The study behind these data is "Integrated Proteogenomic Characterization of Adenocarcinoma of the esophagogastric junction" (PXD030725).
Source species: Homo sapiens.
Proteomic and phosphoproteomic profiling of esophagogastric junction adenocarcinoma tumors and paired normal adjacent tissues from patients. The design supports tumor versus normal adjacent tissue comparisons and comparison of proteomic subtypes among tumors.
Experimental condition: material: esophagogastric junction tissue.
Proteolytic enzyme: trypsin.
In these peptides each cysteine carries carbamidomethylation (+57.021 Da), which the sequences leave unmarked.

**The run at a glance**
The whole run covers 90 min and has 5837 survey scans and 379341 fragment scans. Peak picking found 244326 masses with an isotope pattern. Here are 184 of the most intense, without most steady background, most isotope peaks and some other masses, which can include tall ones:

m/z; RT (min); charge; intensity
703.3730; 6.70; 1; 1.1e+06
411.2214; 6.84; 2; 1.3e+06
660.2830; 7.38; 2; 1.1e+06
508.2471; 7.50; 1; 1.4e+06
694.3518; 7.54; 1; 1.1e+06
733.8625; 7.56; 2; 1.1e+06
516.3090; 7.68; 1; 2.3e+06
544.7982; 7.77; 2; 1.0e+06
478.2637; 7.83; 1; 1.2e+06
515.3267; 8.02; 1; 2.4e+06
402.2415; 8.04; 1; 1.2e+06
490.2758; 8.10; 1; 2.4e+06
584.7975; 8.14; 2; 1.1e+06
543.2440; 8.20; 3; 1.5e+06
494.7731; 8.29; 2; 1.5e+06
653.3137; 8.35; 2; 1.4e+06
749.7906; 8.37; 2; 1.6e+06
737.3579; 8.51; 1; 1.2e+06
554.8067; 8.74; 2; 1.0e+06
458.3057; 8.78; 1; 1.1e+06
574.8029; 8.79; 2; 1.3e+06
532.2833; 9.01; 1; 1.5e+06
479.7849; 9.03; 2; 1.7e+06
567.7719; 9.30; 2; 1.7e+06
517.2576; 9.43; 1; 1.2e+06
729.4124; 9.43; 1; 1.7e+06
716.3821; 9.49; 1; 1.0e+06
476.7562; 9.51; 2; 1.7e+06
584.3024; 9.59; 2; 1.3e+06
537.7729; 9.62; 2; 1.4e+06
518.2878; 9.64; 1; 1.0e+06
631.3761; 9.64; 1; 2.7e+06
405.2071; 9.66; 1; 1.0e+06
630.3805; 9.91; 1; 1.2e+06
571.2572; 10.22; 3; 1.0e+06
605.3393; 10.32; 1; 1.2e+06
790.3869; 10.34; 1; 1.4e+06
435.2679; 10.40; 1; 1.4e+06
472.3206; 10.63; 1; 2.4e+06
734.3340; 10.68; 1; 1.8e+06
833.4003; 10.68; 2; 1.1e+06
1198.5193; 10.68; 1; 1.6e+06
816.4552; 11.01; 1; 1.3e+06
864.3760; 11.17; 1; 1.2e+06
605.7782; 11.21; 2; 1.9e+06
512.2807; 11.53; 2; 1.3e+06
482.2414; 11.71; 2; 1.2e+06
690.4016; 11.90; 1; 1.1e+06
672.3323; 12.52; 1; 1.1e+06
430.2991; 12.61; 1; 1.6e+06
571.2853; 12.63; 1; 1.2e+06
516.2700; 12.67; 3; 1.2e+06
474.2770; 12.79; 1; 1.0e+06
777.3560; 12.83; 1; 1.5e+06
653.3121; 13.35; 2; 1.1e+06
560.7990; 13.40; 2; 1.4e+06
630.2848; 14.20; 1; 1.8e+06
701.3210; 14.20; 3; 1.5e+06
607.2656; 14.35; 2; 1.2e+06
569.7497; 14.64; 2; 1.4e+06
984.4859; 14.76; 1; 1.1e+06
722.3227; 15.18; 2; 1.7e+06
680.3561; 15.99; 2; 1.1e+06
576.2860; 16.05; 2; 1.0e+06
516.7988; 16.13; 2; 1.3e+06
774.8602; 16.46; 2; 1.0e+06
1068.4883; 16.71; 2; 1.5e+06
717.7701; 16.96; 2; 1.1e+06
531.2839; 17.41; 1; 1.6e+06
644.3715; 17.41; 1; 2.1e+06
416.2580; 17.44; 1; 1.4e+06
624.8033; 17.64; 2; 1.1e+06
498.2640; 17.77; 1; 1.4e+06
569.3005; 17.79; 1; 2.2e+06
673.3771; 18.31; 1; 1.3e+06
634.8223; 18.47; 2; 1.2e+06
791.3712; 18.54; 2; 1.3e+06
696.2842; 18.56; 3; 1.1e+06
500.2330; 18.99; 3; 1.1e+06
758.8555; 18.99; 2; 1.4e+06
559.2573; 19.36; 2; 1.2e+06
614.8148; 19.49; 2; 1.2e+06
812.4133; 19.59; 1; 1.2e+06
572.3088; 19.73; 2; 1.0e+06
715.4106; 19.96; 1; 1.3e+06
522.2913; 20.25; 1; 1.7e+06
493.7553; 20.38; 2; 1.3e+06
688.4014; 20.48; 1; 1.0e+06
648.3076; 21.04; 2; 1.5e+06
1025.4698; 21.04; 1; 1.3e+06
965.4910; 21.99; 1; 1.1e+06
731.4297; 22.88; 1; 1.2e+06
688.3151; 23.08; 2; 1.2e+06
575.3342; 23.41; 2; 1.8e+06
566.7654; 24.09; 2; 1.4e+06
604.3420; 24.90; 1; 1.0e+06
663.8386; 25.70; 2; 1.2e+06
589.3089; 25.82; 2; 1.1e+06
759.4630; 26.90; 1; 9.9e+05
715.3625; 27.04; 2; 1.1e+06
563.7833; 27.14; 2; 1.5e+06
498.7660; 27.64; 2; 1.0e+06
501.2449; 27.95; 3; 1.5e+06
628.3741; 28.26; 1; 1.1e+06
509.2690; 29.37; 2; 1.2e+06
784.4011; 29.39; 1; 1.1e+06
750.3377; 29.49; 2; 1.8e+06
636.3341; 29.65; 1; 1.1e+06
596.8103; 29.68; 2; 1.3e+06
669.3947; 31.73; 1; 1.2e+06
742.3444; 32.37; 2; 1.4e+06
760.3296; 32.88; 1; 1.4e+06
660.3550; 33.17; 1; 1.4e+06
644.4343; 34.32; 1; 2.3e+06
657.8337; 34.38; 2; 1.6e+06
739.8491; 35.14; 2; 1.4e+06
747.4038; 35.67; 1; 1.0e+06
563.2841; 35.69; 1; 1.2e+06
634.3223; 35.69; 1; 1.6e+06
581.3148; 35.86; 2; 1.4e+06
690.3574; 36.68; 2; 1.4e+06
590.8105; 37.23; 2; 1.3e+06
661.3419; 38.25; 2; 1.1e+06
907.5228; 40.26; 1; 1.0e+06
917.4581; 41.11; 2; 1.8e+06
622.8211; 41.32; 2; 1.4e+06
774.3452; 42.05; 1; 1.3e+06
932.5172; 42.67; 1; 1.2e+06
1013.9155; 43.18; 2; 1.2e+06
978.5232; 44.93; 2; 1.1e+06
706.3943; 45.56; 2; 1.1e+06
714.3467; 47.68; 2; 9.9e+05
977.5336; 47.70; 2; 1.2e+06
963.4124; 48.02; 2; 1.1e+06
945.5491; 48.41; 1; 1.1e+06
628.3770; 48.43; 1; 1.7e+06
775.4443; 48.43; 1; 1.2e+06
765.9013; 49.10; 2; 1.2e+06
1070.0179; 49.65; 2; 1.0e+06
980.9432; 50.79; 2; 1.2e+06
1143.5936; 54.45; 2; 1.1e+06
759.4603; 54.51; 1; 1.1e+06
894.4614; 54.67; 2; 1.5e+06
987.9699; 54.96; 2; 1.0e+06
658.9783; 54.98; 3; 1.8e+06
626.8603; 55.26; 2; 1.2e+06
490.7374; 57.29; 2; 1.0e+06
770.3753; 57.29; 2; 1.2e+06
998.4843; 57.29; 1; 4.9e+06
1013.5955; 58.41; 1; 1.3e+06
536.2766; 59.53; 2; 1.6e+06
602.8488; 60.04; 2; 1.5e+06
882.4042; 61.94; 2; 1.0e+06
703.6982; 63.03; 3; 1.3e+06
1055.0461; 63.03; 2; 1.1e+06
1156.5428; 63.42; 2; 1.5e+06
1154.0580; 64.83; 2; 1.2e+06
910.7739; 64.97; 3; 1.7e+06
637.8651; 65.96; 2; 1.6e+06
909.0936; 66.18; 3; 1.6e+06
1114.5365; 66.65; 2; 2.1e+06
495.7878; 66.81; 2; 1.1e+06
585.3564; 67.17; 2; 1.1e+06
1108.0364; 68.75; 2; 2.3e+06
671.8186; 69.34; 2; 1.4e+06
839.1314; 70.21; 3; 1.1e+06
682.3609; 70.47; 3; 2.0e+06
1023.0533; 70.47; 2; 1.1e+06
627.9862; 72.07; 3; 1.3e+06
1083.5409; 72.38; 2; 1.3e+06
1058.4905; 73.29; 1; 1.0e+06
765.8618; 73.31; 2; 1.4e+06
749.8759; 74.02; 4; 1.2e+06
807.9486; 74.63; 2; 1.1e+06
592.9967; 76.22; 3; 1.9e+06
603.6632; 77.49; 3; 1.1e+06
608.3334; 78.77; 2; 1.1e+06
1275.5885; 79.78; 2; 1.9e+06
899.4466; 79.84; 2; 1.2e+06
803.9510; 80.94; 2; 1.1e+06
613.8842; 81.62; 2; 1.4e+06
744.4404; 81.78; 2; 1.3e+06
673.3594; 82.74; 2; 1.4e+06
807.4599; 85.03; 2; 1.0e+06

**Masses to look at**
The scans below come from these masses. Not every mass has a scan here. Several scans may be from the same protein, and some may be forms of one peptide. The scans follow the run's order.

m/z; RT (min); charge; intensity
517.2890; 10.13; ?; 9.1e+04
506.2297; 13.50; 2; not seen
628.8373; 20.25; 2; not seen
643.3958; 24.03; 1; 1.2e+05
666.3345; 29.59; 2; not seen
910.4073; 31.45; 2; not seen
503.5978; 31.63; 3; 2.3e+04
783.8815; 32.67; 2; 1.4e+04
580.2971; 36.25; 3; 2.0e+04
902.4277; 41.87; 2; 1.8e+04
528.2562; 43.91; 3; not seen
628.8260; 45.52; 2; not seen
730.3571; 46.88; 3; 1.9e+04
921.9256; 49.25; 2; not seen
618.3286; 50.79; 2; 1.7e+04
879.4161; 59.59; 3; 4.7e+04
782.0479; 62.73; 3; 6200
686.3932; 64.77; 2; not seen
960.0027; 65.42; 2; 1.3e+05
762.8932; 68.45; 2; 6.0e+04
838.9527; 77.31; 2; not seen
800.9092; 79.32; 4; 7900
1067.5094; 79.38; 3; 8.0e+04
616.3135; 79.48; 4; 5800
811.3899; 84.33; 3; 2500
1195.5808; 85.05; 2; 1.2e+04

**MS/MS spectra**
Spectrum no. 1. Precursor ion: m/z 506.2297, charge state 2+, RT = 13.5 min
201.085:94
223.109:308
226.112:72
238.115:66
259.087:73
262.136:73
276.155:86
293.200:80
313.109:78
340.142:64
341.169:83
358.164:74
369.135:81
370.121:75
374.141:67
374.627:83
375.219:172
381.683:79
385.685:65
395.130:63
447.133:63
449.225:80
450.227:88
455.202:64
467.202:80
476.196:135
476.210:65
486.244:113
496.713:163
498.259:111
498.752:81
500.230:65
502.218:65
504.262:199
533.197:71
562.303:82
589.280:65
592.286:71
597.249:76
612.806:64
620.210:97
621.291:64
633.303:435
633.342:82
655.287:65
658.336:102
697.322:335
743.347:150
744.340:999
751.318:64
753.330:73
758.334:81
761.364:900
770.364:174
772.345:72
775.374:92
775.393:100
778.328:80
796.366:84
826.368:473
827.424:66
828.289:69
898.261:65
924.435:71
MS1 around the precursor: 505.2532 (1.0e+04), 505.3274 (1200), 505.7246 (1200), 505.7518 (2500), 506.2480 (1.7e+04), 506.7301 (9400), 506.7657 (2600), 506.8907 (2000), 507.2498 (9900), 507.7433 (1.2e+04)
Match: SYQEELDK, probability 99%
Protein: FK506-binding protein 15 (FKBP15, Q5T1M5)
Peak labels:
262.136	y2 +DK
375.219	y3 +L
504.262	y4 +E
633.303	y5 +E
761.364	y6 +Q
924.435	y7 +Y
486.244	y4-H2O
743.347	y6-H2O
744.340	y6-NH3
620.210	b5-NH3
223.109	a2
500.230	QEEL internal

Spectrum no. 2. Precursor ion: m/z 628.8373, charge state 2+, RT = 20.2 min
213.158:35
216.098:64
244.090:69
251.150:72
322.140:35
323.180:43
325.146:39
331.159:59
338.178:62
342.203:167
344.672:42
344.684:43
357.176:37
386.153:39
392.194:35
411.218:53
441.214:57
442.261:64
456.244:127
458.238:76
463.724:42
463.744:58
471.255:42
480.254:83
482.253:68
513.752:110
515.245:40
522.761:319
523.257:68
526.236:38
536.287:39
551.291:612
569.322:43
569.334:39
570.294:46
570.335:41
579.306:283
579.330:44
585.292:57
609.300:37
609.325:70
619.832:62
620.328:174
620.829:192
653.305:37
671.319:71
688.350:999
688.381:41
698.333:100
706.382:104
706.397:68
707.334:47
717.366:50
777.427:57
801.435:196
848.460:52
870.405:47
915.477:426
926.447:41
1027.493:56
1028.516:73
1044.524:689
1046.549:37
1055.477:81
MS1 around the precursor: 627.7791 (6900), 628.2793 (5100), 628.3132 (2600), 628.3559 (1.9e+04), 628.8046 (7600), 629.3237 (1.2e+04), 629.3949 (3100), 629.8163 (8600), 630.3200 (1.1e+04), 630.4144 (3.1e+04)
Match: no reliable match

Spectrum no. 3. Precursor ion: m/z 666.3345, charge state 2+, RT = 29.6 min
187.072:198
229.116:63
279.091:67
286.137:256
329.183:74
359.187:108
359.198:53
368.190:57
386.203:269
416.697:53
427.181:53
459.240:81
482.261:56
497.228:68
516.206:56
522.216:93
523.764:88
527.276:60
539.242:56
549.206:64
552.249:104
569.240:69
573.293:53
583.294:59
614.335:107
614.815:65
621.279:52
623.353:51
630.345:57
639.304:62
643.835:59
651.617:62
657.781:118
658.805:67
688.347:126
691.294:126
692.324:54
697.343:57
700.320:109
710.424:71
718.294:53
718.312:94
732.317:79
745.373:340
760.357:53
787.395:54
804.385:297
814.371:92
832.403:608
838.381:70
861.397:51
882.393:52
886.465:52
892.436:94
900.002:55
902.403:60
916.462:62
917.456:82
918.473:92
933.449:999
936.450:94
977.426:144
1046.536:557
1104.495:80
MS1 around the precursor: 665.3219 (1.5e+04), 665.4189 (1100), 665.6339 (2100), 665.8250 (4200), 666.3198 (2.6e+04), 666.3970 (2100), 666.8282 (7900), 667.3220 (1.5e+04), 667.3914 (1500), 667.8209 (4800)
Match: DAVITSN(deam)GTLPDK, probability 99%
Protein: Alpha-aminoadipic semialdehyde synthase, mitochondrial (AASS, Q9UDR5)
Peak labels:
359.198	y3 +PDK
630.345	y6 +GTL
745.373	y7 +N(deam)
832.403	y8 +S
933.449	y9 +T
1046.536	y10 +I
523.764	y10²⁺
187.072	b2 +DA
286.137	b3 +V
482.261	b5-H2O

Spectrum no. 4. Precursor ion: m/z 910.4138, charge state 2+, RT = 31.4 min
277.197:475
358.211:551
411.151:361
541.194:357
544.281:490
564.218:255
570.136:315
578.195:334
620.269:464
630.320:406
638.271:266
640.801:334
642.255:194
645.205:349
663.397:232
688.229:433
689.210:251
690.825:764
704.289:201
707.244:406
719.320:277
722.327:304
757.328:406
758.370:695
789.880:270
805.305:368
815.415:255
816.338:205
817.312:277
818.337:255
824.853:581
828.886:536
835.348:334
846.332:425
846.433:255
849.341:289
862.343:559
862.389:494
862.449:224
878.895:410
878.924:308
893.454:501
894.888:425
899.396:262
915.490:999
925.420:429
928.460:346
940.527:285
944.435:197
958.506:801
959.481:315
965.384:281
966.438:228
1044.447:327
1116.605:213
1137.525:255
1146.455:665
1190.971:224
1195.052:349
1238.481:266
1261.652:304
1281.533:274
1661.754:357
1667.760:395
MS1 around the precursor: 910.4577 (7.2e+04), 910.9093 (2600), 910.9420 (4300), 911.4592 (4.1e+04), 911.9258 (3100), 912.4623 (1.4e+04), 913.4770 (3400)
Match: EDQWM(ox)GVTVQSQGPGGK, probability 90%
Protein: Integrin alpha-6 (ITGA6, P23229)
Peak labels:
358.211	y4
630.320	y7 +SQG
758.370	y8 +Q
958.506	y10 +TV
862.343	b7
541.194	b4-H2O
642.255	b5-CH4SO
688.229	b5-H2O
689.210	b5-NH3
899.396	b8-CH4SO
1044.447	b9-H2O

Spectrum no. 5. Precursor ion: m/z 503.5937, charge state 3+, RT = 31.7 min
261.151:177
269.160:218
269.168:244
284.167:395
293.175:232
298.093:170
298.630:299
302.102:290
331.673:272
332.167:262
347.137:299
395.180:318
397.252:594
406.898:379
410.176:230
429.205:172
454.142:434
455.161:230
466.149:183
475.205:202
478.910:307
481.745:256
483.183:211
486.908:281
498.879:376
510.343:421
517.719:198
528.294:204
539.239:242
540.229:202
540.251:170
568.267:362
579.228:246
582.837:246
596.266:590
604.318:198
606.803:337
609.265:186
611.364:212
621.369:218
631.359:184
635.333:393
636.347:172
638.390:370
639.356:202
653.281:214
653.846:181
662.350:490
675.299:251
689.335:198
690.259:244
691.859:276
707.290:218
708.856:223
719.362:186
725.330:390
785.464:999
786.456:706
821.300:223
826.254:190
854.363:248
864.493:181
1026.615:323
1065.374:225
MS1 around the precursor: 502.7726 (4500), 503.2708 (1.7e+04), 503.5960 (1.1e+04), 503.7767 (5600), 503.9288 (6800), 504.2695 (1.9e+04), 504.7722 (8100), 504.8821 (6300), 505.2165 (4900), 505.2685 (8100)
Match: GQCHLQFQLIHK, probability 99%
Protein: Protein unc-13 homolog D (UNC13D, Q70J99)
Peak labels:
284.167	y2 +HK
397.252	y3 +I
510.343	y4 +L
638.390	y5 +Q
785.464	y6 +F
1026.615	y8 +LQ
662.350	y10²⁺ +CH
483.183	b4
596.266	b5 +L
298.630	b5²⁺
621.369	y5-NH3
653.846	y10-NH3²⁺
466.149	b4-NH3
579.228	b5-NH3
707.290	b6-NH3
854.363	b7-NH3
568.267	a5
539.239	QCHL internal

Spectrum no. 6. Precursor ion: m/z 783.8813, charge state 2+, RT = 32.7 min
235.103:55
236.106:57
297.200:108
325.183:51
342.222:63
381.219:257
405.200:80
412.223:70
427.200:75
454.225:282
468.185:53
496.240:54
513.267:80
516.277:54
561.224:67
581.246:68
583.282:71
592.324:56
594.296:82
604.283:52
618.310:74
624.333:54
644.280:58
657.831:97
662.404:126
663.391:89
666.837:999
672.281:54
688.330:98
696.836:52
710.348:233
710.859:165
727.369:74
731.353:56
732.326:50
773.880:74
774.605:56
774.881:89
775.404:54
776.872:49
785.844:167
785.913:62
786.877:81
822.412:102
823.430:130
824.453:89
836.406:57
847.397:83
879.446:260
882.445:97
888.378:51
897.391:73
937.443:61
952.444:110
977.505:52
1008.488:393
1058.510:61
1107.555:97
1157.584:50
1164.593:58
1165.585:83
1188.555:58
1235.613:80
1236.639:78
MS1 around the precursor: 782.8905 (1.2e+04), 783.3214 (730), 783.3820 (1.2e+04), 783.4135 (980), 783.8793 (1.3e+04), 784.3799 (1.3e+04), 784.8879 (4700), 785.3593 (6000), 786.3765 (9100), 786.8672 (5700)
Match: FSPAGVEGCPALPHK, probability 99%
Protein: Alpha-aminoadipic semialdehyde synthase, mitochondrial (AASS, Q9UDR5)
Peak labels:
381.219	y3 +PHK
662.404	y6 +PAL
822.412	y7 +C
879.446	y8 +G
1008.488	y9 +E
1107.555	y10 +V
1164.593	y11 +G
1235.613	y12 +A
618.310	y12²⁺
666.837	y13²⁺ +P
710.348	y14²⁺ +S
235.103	b2 +FS
688.330	b7
496.240	y9-NH3²⁺
657.831	y13-H2O²⁺
774.881	parent-H2O²⁺
325.183	PAGV internal
454.225	PAGVE internal

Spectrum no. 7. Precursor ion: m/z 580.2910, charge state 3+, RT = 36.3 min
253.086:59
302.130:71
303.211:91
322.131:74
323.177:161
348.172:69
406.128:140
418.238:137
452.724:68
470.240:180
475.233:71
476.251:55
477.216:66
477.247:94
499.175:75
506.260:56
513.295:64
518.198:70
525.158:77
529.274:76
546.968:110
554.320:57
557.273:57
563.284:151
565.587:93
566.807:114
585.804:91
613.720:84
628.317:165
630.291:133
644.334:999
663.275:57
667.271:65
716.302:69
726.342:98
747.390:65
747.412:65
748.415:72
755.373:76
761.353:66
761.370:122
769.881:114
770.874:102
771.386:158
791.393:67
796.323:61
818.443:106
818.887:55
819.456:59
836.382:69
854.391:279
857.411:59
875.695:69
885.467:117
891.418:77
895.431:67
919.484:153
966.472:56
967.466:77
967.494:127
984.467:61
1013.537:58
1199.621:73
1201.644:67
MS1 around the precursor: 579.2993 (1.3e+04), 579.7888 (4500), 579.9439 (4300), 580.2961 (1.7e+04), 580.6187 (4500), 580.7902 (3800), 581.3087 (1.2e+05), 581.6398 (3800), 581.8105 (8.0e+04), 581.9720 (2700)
Match: SLAMHWQLQPEDKR, probability 99%
Protein: Integrin alpha-6 (ITGA6, P23229)
Peak labels:
303.211	y2 +KR
418.238	y3 +D
644.334	y5 +PE
885.467	y7 +LQ
1013.537	y8 +Q
1199.621	y9 +W
769.881	y12²⁺ +AMH
726.342	b6
854.391	b7 +Q
967.494	b8 +L
529.274	y4-H2O
755.373	y6-NH3
761.370	y12-NH3²⁺
836.382	b7-H2O
475.233	b8-H2O²⁺

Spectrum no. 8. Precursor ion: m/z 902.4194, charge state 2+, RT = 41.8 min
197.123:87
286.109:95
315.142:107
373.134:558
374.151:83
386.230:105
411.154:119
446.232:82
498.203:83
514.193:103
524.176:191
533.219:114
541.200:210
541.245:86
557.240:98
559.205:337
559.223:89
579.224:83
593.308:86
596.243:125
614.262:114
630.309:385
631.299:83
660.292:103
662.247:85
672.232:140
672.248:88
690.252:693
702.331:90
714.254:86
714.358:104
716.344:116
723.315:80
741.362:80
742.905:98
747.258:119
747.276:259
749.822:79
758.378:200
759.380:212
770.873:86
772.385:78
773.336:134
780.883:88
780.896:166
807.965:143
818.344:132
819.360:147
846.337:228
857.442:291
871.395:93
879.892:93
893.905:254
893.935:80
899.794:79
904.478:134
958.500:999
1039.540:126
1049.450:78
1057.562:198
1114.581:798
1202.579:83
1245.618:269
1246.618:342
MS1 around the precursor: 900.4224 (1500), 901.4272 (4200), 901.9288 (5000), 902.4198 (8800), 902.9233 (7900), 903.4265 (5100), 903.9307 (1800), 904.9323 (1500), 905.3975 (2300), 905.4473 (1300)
Relative to scan 4, the neutral mass is about 15.99 Da lighter. Recurring here: that scan's y7, y8 and y10. Moved by the same mass: scan 4's b7 to 846.337.
Match: EDQWMGVTVQSQGPGGK, probability 99%
Protein: Integrin alpha-6 (ITGA6, P23229)
Peak labels:
630.309	y7
758.378	y8 +Q
857.442	y9 +V
958.500	y10 +T
1057.562	y11 +V
1114.581	y12 +G
1245.618	y13 +M
716.344	y14²⁺ +W
373.134	b3 +EDQ
559.223	b4 +W
690.252	b5 +M
747.276	b6 +G
846.337	b7 +V
741.362	y8-NH3
1039.540	y11-H2O
541.200	b4-H2O
672.248	b5-H2O
818.344	a7
893.905	parent-NH3²⁺
315.142	QW internal
1246.618	y13 M+1

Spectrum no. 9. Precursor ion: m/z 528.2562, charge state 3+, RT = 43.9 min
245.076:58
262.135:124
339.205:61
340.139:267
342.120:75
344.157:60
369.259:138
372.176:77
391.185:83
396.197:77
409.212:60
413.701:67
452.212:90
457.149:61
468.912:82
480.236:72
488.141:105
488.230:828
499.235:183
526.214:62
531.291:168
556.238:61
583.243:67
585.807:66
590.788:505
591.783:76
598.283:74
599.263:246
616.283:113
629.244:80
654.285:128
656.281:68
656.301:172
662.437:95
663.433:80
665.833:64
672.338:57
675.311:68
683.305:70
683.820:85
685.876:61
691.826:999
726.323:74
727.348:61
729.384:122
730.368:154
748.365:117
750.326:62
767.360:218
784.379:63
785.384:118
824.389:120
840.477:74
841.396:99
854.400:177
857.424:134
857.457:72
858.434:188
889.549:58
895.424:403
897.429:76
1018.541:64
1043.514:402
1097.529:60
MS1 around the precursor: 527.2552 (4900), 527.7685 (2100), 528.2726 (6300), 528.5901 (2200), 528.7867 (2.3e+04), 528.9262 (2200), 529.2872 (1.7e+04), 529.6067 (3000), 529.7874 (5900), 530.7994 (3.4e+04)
Relative to scan 7, this peptide measures about 156.10 Da lighter. Recurring here: scan 7's b7. Shifted by that mass, divided by the ion's charge: scan 7's y3 to 262.135 (y2 here), y5 to 488.230 (y4 here), y8 to 857.424 (y7 here), y9 to 1043.514 (y8 here), y12²⁺ to 691.826 (y11²⁺ here).
Match: SLAMHWQLQPEDK, probability 99%
Protein: Integrin alpha-6 (ITGA6, P23229)
Peak labels:
262.135	y2 +DK
391.185	y3 +E
488.230	y4 +P
616.283	y5 +Q
729.384	y6 +L
857.424	y7 +Q
1043.514	y8 +W
590.788	y9²⁺ +H
656.301	y10²⁺ +M
691.826	y11²⁺ +A
748.365	y12²⁺ +L
726.323	b6
854.400	b7 +Q
598.283	y5-H2O
599.263	y5-NH3
683.305	y11-NH3²⁺
245.076	ED internal
340.139	AMH internal
583.243	MHWQ internal

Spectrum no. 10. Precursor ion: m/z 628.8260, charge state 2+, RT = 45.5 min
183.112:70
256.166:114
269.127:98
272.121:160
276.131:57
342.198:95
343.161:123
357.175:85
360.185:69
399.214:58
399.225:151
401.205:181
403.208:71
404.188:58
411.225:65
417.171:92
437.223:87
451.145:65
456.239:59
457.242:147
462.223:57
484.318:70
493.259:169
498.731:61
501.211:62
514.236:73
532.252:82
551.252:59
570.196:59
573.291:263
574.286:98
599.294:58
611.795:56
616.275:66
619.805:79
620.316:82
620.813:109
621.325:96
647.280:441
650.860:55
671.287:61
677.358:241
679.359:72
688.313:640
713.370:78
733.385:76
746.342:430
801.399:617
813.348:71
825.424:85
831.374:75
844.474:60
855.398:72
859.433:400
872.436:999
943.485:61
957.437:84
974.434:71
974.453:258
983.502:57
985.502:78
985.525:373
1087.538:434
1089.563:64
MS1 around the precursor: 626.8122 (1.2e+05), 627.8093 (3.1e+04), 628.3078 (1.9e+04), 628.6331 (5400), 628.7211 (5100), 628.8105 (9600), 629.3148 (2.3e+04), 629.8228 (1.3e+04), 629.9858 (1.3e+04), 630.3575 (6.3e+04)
Match: DGVLALDNFHR, probability 99%
Protein: Protein unc-13 homolog D (UNC13D, Q70J99)
Peak labels:
573.291	y4
688.313	y5 +D
801.399	y6 +L
401.205	y6²⁺
872.436	y7 +A
985.525	y8 +L
493.259	y8²⁺
272.121	b3 +DGV
456.239	b5 +LA
671.287	y5-NH3
855.398	y7-NH3
620.316	parent-NH3²⁺
343.161	LDN internal
620.813	parent-NH3²⁺ M+1

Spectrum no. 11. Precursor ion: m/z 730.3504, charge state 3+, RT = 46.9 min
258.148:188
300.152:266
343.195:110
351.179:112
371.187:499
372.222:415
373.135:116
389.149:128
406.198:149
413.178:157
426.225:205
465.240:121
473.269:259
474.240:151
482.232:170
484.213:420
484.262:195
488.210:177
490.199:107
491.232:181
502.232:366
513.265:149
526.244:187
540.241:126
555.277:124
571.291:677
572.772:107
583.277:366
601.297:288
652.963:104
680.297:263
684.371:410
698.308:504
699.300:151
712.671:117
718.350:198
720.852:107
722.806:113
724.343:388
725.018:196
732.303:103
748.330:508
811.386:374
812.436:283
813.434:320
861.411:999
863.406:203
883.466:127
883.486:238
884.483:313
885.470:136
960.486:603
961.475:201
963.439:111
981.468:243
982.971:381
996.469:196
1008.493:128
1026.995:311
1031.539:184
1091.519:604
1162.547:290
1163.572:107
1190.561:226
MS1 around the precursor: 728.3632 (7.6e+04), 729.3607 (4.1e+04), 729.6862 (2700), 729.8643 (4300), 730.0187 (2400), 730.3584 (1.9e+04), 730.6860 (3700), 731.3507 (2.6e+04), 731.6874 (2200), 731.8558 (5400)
Match: HSTSAVDLSTCFAQISHTAR, probability 99%
Protein: Protein unc-13 homolog D (UNC13D, Q70J99)
Peak labels:
484.262	y4
571.291	y5 +S
684.371	y6 +I
812.436	y7 +Q
883.466	y8 +A
1190.561	y10 +CF
982.971	y18²⁺
413.178	b4
484.213	b5 +A
583.277	b6 +V
698.308	b7 +D
811.386	b8 +L
406.198	b8²⁺
680.297	b7-H2O
981.468	b10-H2O
491.232	b10-H2O²⁺
963.439	b18-H2O²⁺
724.343	parent-H2O³⁺

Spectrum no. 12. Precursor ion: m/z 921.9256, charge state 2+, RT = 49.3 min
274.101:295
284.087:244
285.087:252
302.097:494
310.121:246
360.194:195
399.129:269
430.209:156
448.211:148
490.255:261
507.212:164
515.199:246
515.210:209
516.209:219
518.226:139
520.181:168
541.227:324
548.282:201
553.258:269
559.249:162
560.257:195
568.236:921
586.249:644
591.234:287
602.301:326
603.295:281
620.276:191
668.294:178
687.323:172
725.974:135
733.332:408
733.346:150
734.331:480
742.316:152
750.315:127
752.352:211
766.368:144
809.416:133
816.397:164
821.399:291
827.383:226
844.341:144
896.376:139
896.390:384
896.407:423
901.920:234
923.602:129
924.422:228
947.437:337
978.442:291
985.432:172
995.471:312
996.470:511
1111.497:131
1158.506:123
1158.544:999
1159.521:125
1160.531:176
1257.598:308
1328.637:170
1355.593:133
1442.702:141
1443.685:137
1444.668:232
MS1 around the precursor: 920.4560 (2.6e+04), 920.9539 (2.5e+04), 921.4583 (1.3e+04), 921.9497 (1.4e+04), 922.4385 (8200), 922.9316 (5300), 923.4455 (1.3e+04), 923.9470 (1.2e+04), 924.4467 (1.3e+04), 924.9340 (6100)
Match: DGEVGGAVYVYMNQQGR, probability 99%
Protein: Integrin alpha-6 (ITGA6, P23229)
Peak labels:
360.194	y3 +QGR
602.301	y5 +NQ
733.346	y6 +M
896.407	y7 +Y
995.471	y8 +V
1158.544	y9 +Y
1257.598	y10 +V
1328.637	y11 +A
1442.702	y13 +GG
302.097	b3 +DGE
515.210	b6 +VGG
586.249	b7 +A
947.437	b10 +VYV
1355.593	b13 +YMN
978.442	y8-NH3
827.383	y15-NH3²⁺
284.087	b3-H2O
568.236	b7-H2O
274.101	a3

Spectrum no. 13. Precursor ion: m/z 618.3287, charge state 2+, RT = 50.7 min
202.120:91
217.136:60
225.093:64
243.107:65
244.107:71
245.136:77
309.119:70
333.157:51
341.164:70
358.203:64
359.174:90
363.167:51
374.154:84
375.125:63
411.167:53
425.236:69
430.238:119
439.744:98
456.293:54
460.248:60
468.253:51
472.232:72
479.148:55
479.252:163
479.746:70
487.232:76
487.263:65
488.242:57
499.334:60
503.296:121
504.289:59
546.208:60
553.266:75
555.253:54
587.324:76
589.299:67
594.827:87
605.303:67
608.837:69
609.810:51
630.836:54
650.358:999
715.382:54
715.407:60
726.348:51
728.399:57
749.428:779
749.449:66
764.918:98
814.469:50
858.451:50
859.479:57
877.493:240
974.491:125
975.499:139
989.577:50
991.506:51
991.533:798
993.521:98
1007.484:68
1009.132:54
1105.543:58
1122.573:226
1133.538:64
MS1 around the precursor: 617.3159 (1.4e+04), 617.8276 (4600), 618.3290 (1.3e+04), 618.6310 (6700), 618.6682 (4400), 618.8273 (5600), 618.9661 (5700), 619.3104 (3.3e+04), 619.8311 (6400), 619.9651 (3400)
Match: IMNQVFQSLR, probability 99%
Protein: FK506-binding protein 15 (FKBP15, Q5T1M5)
Peak labels:
503.296	y4
650.358	y5 +F
749.428	y6 +V
877.493	y7 +Q
991.533	y8 +N
1122.573	y9 +M
245.136	b2 +IM
359.174	b3 +N
487.232	b4 +Q
358.203	y3-NH3
859.479	y7-H2O
430.238	y7-H2O²⁺
974.491	y8-NH3
487.263	y8-H2O²⁺
1105.543	y9-NH3
553.266	y9-NH3²⁺
341.164	b3-H2O
217.136	a2
609.810	parent-NH3²⁺
243.107	NQ internal
363.167	FQS internal
975.499	y8-NH3 M+1

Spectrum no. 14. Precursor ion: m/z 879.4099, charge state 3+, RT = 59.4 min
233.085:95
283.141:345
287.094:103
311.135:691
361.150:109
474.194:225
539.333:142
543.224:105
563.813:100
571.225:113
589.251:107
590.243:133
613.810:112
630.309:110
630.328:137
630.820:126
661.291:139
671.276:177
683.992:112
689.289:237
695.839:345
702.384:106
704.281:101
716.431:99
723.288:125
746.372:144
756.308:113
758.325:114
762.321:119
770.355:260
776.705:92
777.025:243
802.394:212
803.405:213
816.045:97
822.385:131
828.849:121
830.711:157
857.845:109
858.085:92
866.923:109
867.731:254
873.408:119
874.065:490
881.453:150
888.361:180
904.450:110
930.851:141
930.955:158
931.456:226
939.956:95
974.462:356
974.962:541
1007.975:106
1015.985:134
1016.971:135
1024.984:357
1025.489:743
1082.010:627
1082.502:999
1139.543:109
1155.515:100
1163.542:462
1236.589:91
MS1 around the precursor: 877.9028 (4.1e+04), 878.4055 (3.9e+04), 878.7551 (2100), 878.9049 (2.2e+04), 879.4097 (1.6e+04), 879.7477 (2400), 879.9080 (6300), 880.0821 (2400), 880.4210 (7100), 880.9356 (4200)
Match: FYYNTSEQNVMDYHGAEIVSLR, probability 90%
Protein: Uncharacterized protein C3orf38 (C3orf38, Q5JPI3)
Peak labels:
716.431	y6
630.328	y11²⁺
695.839	y12²⁺ +M
802.394	y14²⁺ +NV
930.955	y16²⁺ +EQ
974.462	y17²⁺ +S
1024.984	y18²⁺ +T
1082.010	y19²⁺ +N
1163.542	y20²⁺ +Y
311.135	b2 +FY
474.194	b3 +Y
689.289	b5 +NT
563.813	y10-H2O²⁺
1015.985	y18-H2O²⁺
571.225	b4-NH3
671.276	b5-H2O
758.325	b6-H2O
888.361	b14-NH3²⁺
283.141	a2
661.291	a5
873.408	parent-H2O³⁺
931.456	y16²⁺ M+1
974.962	y17²⁺ M+1
1025.489	y18²⁺ M+1
1082.502	y19²⁺ M+1

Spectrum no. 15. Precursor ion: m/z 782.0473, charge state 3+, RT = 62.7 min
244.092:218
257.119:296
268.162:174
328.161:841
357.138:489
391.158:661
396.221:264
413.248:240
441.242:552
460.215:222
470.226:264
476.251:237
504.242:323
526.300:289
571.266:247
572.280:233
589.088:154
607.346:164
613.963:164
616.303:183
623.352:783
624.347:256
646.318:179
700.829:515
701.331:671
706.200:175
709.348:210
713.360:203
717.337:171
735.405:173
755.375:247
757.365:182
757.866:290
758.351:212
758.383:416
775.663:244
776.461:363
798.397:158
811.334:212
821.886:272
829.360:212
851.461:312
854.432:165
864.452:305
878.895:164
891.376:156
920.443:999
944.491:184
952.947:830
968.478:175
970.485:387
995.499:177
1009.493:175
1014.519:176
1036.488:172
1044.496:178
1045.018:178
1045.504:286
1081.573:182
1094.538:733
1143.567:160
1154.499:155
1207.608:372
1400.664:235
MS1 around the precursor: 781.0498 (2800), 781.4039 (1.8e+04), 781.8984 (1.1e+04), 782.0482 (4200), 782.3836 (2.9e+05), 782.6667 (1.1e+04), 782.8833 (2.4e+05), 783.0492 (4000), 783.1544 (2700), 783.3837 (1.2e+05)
Match: GAQAIFNELPCEYVEPHELK, probability 99%
Protein: Alpha-aminoadipic semialdehyde synthase, mitochondrial (AASS, Q9UDR5)
Peak labels:
526.300	y4
623.352	y5 +P
851.461	y7 +VE
1014.519	y8 +Y
1143.567	y9 +E
572.280	y9²⁺
1400.664	y11 +PC
700.829	y11²⁺
757.365	y12²⁺ +L
821.886	y13²⁺ +E
1044.496	y17²⁺
328.161	b4
441.242	b5 +I
944.491	b9
413.248	a5
391.158	FNE internal
504.242	IFNE internal
701.331	y11²⁺ M+1
757.866	y12²⁺ M+1

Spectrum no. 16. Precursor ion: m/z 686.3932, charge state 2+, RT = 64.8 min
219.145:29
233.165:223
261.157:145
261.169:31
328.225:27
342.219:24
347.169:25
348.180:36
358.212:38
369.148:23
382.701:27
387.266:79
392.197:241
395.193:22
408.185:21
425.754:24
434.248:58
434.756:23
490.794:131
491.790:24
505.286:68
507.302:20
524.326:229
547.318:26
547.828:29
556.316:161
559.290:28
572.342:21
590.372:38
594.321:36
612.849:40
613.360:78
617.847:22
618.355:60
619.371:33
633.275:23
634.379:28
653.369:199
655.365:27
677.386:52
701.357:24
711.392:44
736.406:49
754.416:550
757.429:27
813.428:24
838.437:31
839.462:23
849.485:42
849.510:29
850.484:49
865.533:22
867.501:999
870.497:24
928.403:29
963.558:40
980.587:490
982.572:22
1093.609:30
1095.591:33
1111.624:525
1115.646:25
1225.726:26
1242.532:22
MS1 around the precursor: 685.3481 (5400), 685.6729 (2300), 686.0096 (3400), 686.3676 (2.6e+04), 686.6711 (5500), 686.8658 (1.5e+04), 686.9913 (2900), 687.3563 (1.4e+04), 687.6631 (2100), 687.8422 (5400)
Match: FIMILTEHLVR, probability 99%
Protein: Nuclear cap-binding protein subunit 1 (NCBP1, Q09161)
Peak labels:
387.266	y3 +LVR
524.326	y4 +H
653.369	y5 +E
754.416	y6 +T
867.501	y7 +L
434.248	y7²⁺
980.587	y8 +I
490.794	y8²⁺
1111.624	y9 +M
556.316	y9²⁺
612.849	y10²⁺ +I
261.157	b2 +FI
392.197	b3 +M
505.286	b4 +I
618.355	b5 +L
507.302	y4-NH3
736.406	y6-H2O
849.485	y7-H2O
850.484	y7-NH3
963.558	y8-NH3
1093.609	y9-H2O
547.318	y9-H2O²⁺
233.165	a2
590.372	a5
677.386	parent-H2O²⁺
358.212	IMI internal

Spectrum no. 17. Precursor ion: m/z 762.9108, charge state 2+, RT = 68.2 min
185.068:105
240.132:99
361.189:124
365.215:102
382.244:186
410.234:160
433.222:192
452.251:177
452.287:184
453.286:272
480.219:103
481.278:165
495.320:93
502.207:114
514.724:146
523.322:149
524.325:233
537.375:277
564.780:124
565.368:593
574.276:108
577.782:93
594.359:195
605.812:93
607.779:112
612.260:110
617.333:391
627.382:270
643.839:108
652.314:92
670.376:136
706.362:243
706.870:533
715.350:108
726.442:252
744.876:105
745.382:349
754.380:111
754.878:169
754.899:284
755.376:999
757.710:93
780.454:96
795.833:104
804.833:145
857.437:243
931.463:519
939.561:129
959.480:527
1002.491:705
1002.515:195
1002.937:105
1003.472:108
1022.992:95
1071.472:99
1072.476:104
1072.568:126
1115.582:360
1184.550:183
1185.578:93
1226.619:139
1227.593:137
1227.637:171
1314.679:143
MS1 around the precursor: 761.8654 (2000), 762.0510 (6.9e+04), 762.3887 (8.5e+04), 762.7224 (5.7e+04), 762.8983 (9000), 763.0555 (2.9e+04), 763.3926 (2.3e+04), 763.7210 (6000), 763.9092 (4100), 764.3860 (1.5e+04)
Match: LPAQLAWEALEQR, probability 99%
Protein: Protein unc-13 homolog D (UNC13D, Q70J99)
Peak labels:
745.382	y6
931.463	y7 +W
1002.491	y8 +A
1115.582	y9 +L
1314.679	y11 +AQ
706.362	y12²⁺ +P
410.234	b4
523.322	b5 +L
594.359	b6 +A
1226.619	y10-NH3
382.244	a4
481.278	PAQLA internal

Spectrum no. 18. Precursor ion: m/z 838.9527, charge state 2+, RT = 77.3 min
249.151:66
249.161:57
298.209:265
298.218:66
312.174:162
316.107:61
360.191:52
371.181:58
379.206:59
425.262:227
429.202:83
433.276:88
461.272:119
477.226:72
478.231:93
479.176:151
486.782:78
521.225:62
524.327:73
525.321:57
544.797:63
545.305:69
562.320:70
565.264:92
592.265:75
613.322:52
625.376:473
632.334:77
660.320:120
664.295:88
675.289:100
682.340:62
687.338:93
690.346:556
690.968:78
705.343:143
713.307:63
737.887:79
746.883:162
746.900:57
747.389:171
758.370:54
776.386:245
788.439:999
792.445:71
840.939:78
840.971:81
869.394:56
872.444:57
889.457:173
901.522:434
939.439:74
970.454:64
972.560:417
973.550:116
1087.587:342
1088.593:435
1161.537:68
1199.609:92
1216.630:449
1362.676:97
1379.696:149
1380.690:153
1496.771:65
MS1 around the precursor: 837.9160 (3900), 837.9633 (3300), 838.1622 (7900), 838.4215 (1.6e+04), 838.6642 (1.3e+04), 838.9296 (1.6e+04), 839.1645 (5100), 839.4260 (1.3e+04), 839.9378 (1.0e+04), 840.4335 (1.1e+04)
Match: ALLYEDALYTVLHR, probability 99%
Protein: Protein unc-13 homolog D (UNC13D, Q70J99)
Peak labels:
312.174	y2 +HR
425.262	y3 +L
524.327	y4 +V
625.376	y5 +T
788.439	y6 +Y
901.522	y7 +L
972.560	y8 +A
486.782	y8²⁺
1087.587	y9 +D
1216.630	y10 +E
1379.696	y11 +Y
690.346	y11²⁺
746.900	y12²⁺ +L
298.209	b3 +ALL
461.272	b4 +Y
705.343	b6 +ED
776.386	b7 +A
889.457	b8 +L
1199.609	y10-NH3
1362.676	y11-NH3
737.887	y12-H2O²⁺
687.338	b6-H2O
758.370	b7-H2O
433.276	a4
479.176	YEDA internal
521.225	LYED internal
1088.593	y9 M+1
1380.690	y11 M+1

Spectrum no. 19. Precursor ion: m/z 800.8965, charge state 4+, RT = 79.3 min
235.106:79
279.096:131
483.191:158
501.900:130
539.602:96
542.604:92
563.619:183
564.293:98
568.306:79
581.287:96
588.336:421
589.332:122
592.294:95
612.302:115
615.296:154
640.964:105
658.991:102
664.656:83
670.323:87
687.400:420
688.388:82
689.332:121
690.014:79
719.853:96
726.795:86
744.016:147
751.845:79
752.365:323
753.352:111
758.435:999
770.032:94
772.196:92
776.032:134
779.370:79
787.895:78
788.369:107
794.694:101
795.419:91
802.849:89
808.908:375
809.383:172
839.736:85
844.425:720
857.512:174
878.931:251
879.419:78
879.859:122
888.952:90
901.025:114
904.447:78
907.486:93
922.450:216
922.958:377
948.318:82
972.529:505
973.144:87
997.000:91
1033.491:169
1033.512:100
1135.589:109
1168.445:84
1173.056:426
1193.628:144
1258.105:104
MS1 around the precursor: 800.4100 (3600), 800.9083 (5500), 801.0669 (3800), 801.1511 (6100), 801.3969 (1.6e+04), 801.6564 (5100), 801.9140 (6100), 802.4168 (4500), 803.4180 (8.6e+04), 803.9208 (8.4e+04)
Match: SAHLLPEHIFDGEGLASSFGYDVAVVDLNK, probability 90%
Protein: Integrin alpha-6 (ITGA6, P23229)
Peak labels:
588.336	y5
687.400	y6 +V
758.435	y7 +A
857.512	y8 +V
972.529	y9 +D
1135.589	y10 +Y
568.306	y10²⁺
752.365	b14²⁺
808.908	b15²⁺ +L
539.602	b15³⁺
844.425	b16²⁺ +A
592.294	b17³⁺ +S
670.323	b19³⁺ +SF
1033.512	b20²⁺ +G
689.332	b20³⁺
564.293	b10-H2O²⁺
878.931	b17-H2O²⁺
922.450	b18-H2O²⁺
235.106	SF internal
279.096	YD internal
922.958	b18-H2O²⁺ M+1

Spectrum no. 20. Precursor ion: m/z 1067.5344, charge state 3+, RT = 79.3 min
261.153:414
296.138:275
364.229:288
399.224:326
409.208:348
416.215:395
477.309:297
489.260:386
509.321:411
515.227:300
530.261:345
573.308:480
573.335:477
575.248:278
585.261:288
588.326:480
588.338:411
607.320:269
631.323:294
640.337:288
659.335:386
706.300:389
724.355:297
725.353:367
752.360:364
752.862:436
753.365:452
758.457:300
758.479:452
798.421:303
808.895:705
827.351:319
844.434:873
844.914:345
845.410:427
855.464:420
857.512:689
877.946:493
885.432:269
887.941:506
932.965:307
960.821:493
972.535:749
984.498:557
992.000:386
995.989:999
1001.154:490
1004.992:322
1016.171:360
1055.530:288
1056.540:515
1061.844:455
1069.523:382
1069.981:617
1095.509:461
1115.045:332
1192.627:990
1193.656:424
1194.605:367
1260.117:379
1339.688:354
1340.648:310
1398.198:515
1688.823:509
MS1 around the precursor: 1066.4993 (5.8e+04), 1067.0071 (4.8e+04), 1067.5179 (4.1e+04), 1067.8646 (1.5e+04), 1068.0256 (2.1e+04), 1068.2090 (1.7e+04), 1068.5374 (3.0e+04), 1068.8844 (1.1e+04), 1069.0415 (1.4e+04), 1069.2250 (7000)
Same neutral mass as scan 19, in a different charge state and at about the same time. The peaks in common include scan 19's b14²⁺, b15²⁺, b16²⁺, y5, y8 and y9.
Match: SAHLLPEHIFDGEGLASSFGYDVAVVDLNK, probability 99%
Protein: Integrin alpha-6 (ITGA6, P23229)
Peak labels:
261.153	y2 +NK
489.260	y4 +DL
588.338	y5 +V
857.512	y8 +VAV
972.535	y9 +D
1192.627	y11 +GY
1339.688	y12 +F
877.946	y17²⁺
296.138	b3 +SAH
573.308	b10²⁺
659.335	b12²⁺ +DG
752.360	b14²⁺ +EG
808.895	b15²⁺ +L
844.434	b16²⁺ +A
887.941	b17²⁺ +S
1004.992	b19²⁺ +SF
1115.045	b21²⁺ +GY
995.989	b19-H2O²⁺
1061.844	parent-NH3³⁺
752.862	b14²⁺ M+1
753.365	b14²⁺ M+2

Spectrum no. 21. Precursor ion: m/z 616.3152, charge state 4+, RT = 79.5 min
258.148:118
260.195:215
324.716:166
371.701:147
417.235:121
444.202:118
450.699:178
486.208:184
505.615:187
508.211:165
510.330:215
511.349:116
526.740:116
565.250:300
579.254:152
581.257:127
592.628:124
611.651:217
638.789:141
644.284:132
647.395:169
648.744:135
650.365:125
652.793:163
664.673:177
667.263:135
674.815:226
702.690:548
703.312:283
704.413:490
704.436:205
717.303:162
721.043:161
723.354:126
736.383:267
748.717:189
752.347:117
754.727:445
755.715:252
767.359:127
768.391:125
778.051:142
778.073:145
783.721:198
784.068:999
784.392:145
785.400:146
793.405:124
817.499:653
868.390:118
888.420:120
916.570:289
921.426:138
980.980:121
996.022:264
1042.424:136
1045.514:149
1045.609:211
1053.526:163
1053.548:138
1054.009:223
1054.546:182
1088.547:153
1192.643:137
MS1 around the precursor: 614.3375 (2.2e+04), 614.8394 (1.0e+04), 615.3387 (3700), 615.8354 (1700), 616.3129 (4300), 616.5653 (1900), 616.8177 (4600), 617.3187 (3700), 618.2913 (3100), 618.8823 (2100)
Match: ISGVN(deam)GTHICMVFEVLGHHLLK, probability 90%
Protein: SRSF protein kinase 1 (SRPK1, Q96SB4)
Peak labels:
260.195	y2 +LK
510.330	y4 +HL
647.395	y5 +H
704.413	y6 +G
817.499	y7 +L
916.570	y8 +V
1045.609	y9 +E
611.651	y15³⁺
996.022	y17²⁺ +GT
1053.526	y18²⁺ +N(deam)
702.690	y18³⁺
754.727	y20³⁺ +GV
783.721	y21³⁺ +S
258.148	b3 +ISG
767.359	b8
1045.514	b19²⁺

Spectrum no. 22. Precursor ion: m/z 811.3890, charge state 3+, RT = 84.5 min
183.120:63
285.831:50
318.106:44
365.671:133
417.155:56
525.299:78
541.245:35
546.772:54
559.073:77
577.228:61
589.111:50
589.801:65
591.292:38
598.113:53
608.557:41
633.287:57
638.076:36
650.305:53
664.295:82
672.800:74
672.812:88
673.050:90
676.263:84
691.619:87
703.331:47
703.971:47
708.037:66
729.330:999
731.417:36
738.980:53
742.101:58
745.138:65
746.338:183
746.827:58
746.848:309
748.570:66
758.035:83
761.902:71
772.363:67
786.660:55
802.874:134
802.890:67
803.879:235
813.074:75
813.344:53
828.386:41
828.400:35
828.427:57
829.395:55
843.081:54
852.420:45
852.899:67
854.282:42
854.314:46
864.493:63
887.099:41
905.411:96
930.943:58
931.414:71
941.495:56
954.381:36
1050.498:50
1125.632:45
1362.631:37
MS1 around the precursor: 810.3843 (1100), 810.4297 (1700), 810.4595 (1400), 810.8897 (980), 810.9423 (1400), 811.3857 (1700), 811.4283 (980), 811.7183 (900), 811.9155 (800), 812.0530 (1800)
Match: DLHPLFDETFEFLVPAEPCR, probability 60%; none of these, probability 40%
Protein: Protein unc-13 homolog D (UNC13D, Q70J99), if the peptide is right
Peak labels:
729.330	y6
828.400	y7 +V
941.495	y8 +L
672.812	b11²⁺
746.338	b12²⁺ +F
802.890	b13²⁺ +L
852.420	b14²⁺ +V
1050.498	b9-H2O
703.331	PLFDET internal

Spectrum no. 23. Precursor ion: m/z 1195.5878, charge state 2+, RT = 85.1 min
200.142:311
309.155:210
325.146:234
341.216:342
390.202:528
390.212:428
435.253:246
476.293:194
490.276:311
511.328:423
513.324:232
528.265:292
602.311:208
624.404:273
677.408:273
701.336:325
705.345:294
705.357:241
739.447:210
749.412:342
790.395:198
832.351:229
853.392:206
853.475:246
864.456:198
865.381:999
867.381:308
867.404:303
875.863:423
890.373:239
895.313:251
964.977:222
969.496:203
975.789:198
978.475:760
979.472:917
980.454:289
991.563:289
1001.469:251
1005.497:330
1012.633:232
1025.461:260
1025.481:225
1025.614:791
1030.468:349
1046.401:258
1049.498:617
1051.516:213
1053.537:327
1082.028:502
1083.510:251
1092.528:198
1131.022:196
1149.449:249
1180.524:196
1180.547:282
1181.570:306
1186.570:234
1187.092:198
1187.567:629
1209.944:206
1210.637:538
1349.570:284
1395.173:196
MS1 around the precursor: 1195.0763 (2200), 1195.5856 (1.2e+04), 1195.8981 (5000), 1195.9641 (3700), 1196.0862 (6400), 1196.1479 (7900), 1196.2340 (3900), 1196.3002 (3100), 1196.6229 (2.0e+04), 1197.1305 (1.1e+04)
Match: NLLGLLDNDEIMALCDTVTNR, probability 99%
Protein: Uncharacterized protein C3orf38 (C3orf38, Q5JPI3)
Peak labels:
390.212	y3 +TNR
705.357	y6 +DTV
865.381	y7 +C
978.475	y8 +L
1049.498	y9 +A
1180.547	y10 +M
1025.481	y18²⁺
1082.028	y19²⁺ +L
341.216	b3 +NLL
511.328	b5 +GL
624.404	b6 +L
739.447	b7 +D
853.475	b8 +N
1210.637	b11 +DEI
200.142	a2
1186.570	parent-H2O²⁺
1187.092	parent-NH3²⁺
979.472	y8 M+1

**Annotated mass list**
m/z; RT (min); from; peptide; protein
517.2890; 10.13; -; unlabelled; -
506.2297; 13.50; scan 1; SYQEELDK; FKBP15
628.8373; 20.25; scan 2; unlabelled; -
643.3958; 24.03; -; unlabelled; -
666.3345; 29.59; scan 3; DAVITSN(deam)GTLPDK; AASS
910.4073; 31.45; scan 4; EDQWM(ox)GVTVQSQGPGGK; ITGA6
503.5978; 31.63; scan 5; GQCHLQFQLIHK; UNC13D
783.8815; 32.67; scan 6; FSPAGVEGCPALPHK; AASS
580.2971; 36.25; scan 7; SLAMHWQLQPEDKR; ITGA6
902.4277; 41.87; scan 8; EDQWMGVTVQSQGPGGK; ITGA6
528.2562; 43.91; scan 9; SLAMHWQLQPEDK; ITGA6
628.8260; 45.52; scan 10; DGVLALDNFHR; UNC13D
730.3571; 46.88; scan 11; HSTSAVDLSTCFAQISHTAR; UNC13D
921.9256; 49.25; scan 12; DGEVGGAVYVYMNQQGR; ITGA6
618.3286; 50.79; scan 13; IMNQVFQSLR; FKBP15
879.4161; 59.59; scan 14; FYYNTSEQNVMDYHGAEIVSLR; C3orf38
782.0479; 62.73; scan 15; GAQAIFNELPCEYVEPHELK; AASS
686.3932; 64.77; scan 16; FIMILTEHLVR; NCBP1
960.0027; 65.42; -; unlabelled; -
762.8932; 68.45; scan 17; LPAQLAWEALEQR; UNC13D
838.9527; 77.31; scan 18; ALLYEDALYTVLHR; UNC13D
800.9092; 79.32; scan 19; SAHLLPEHIFDGEGLASSFGYDVAVVDLNK; ITGA6
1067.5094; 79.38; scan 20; SAHLLPEHIFDGEGLASSFGYDVAVVDLNK; ITGA6
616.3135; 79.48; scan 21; ISGVN(deam)GTHICMVFEVLGHHLLK; SRPK1
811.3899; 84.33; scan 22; DLHPLFDETFEFLVPAEPCR (uncertain); UNC13D, if the peptide is right
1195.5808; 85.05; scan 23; NLLGLLDNDEIMALCDTVTNR; C3orf38

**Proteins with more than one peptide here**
- Scans 1 and 13: 2 peptides of FK506-binding protein 15 (FKBP15, Q5T1M5). These scans cover residues 767-774 and 890-899 of its 1219 residues.
- Scans 3, 6 and 15: 3 peptides of Alpha-aminoadipic semialdehyde synthase, mitochondrial (AASS, Q9UDR5). These scans cover residues 230-249, 334-348 and 446-458 of its 926 residues.
- Scans 4, 7, 8, 9, 12, 19 and 20: 5 peptides of Integrin alpha-6 (ITGA6, P23229). These scans cover residues 47-60, 111-127, 337-366 and 383-399 of its 1130 residues.
- Scans 5, 10, 11, 17 and 18: 5 peptides of Protein unc-13 homolog D (UNC13D, Q70J99). These scans cover residues 53-66, 274-285, 577-587, 626-645 and 715-727 of its 1090 residues. Scan 22 may belong here too.
- Scans 14 and 23: 2 peptides of Uncharacterized protein C3orf38 (C3orf38, Q5JPI3). These scans cover residues 16-36 and 180-201 of its 329 residues.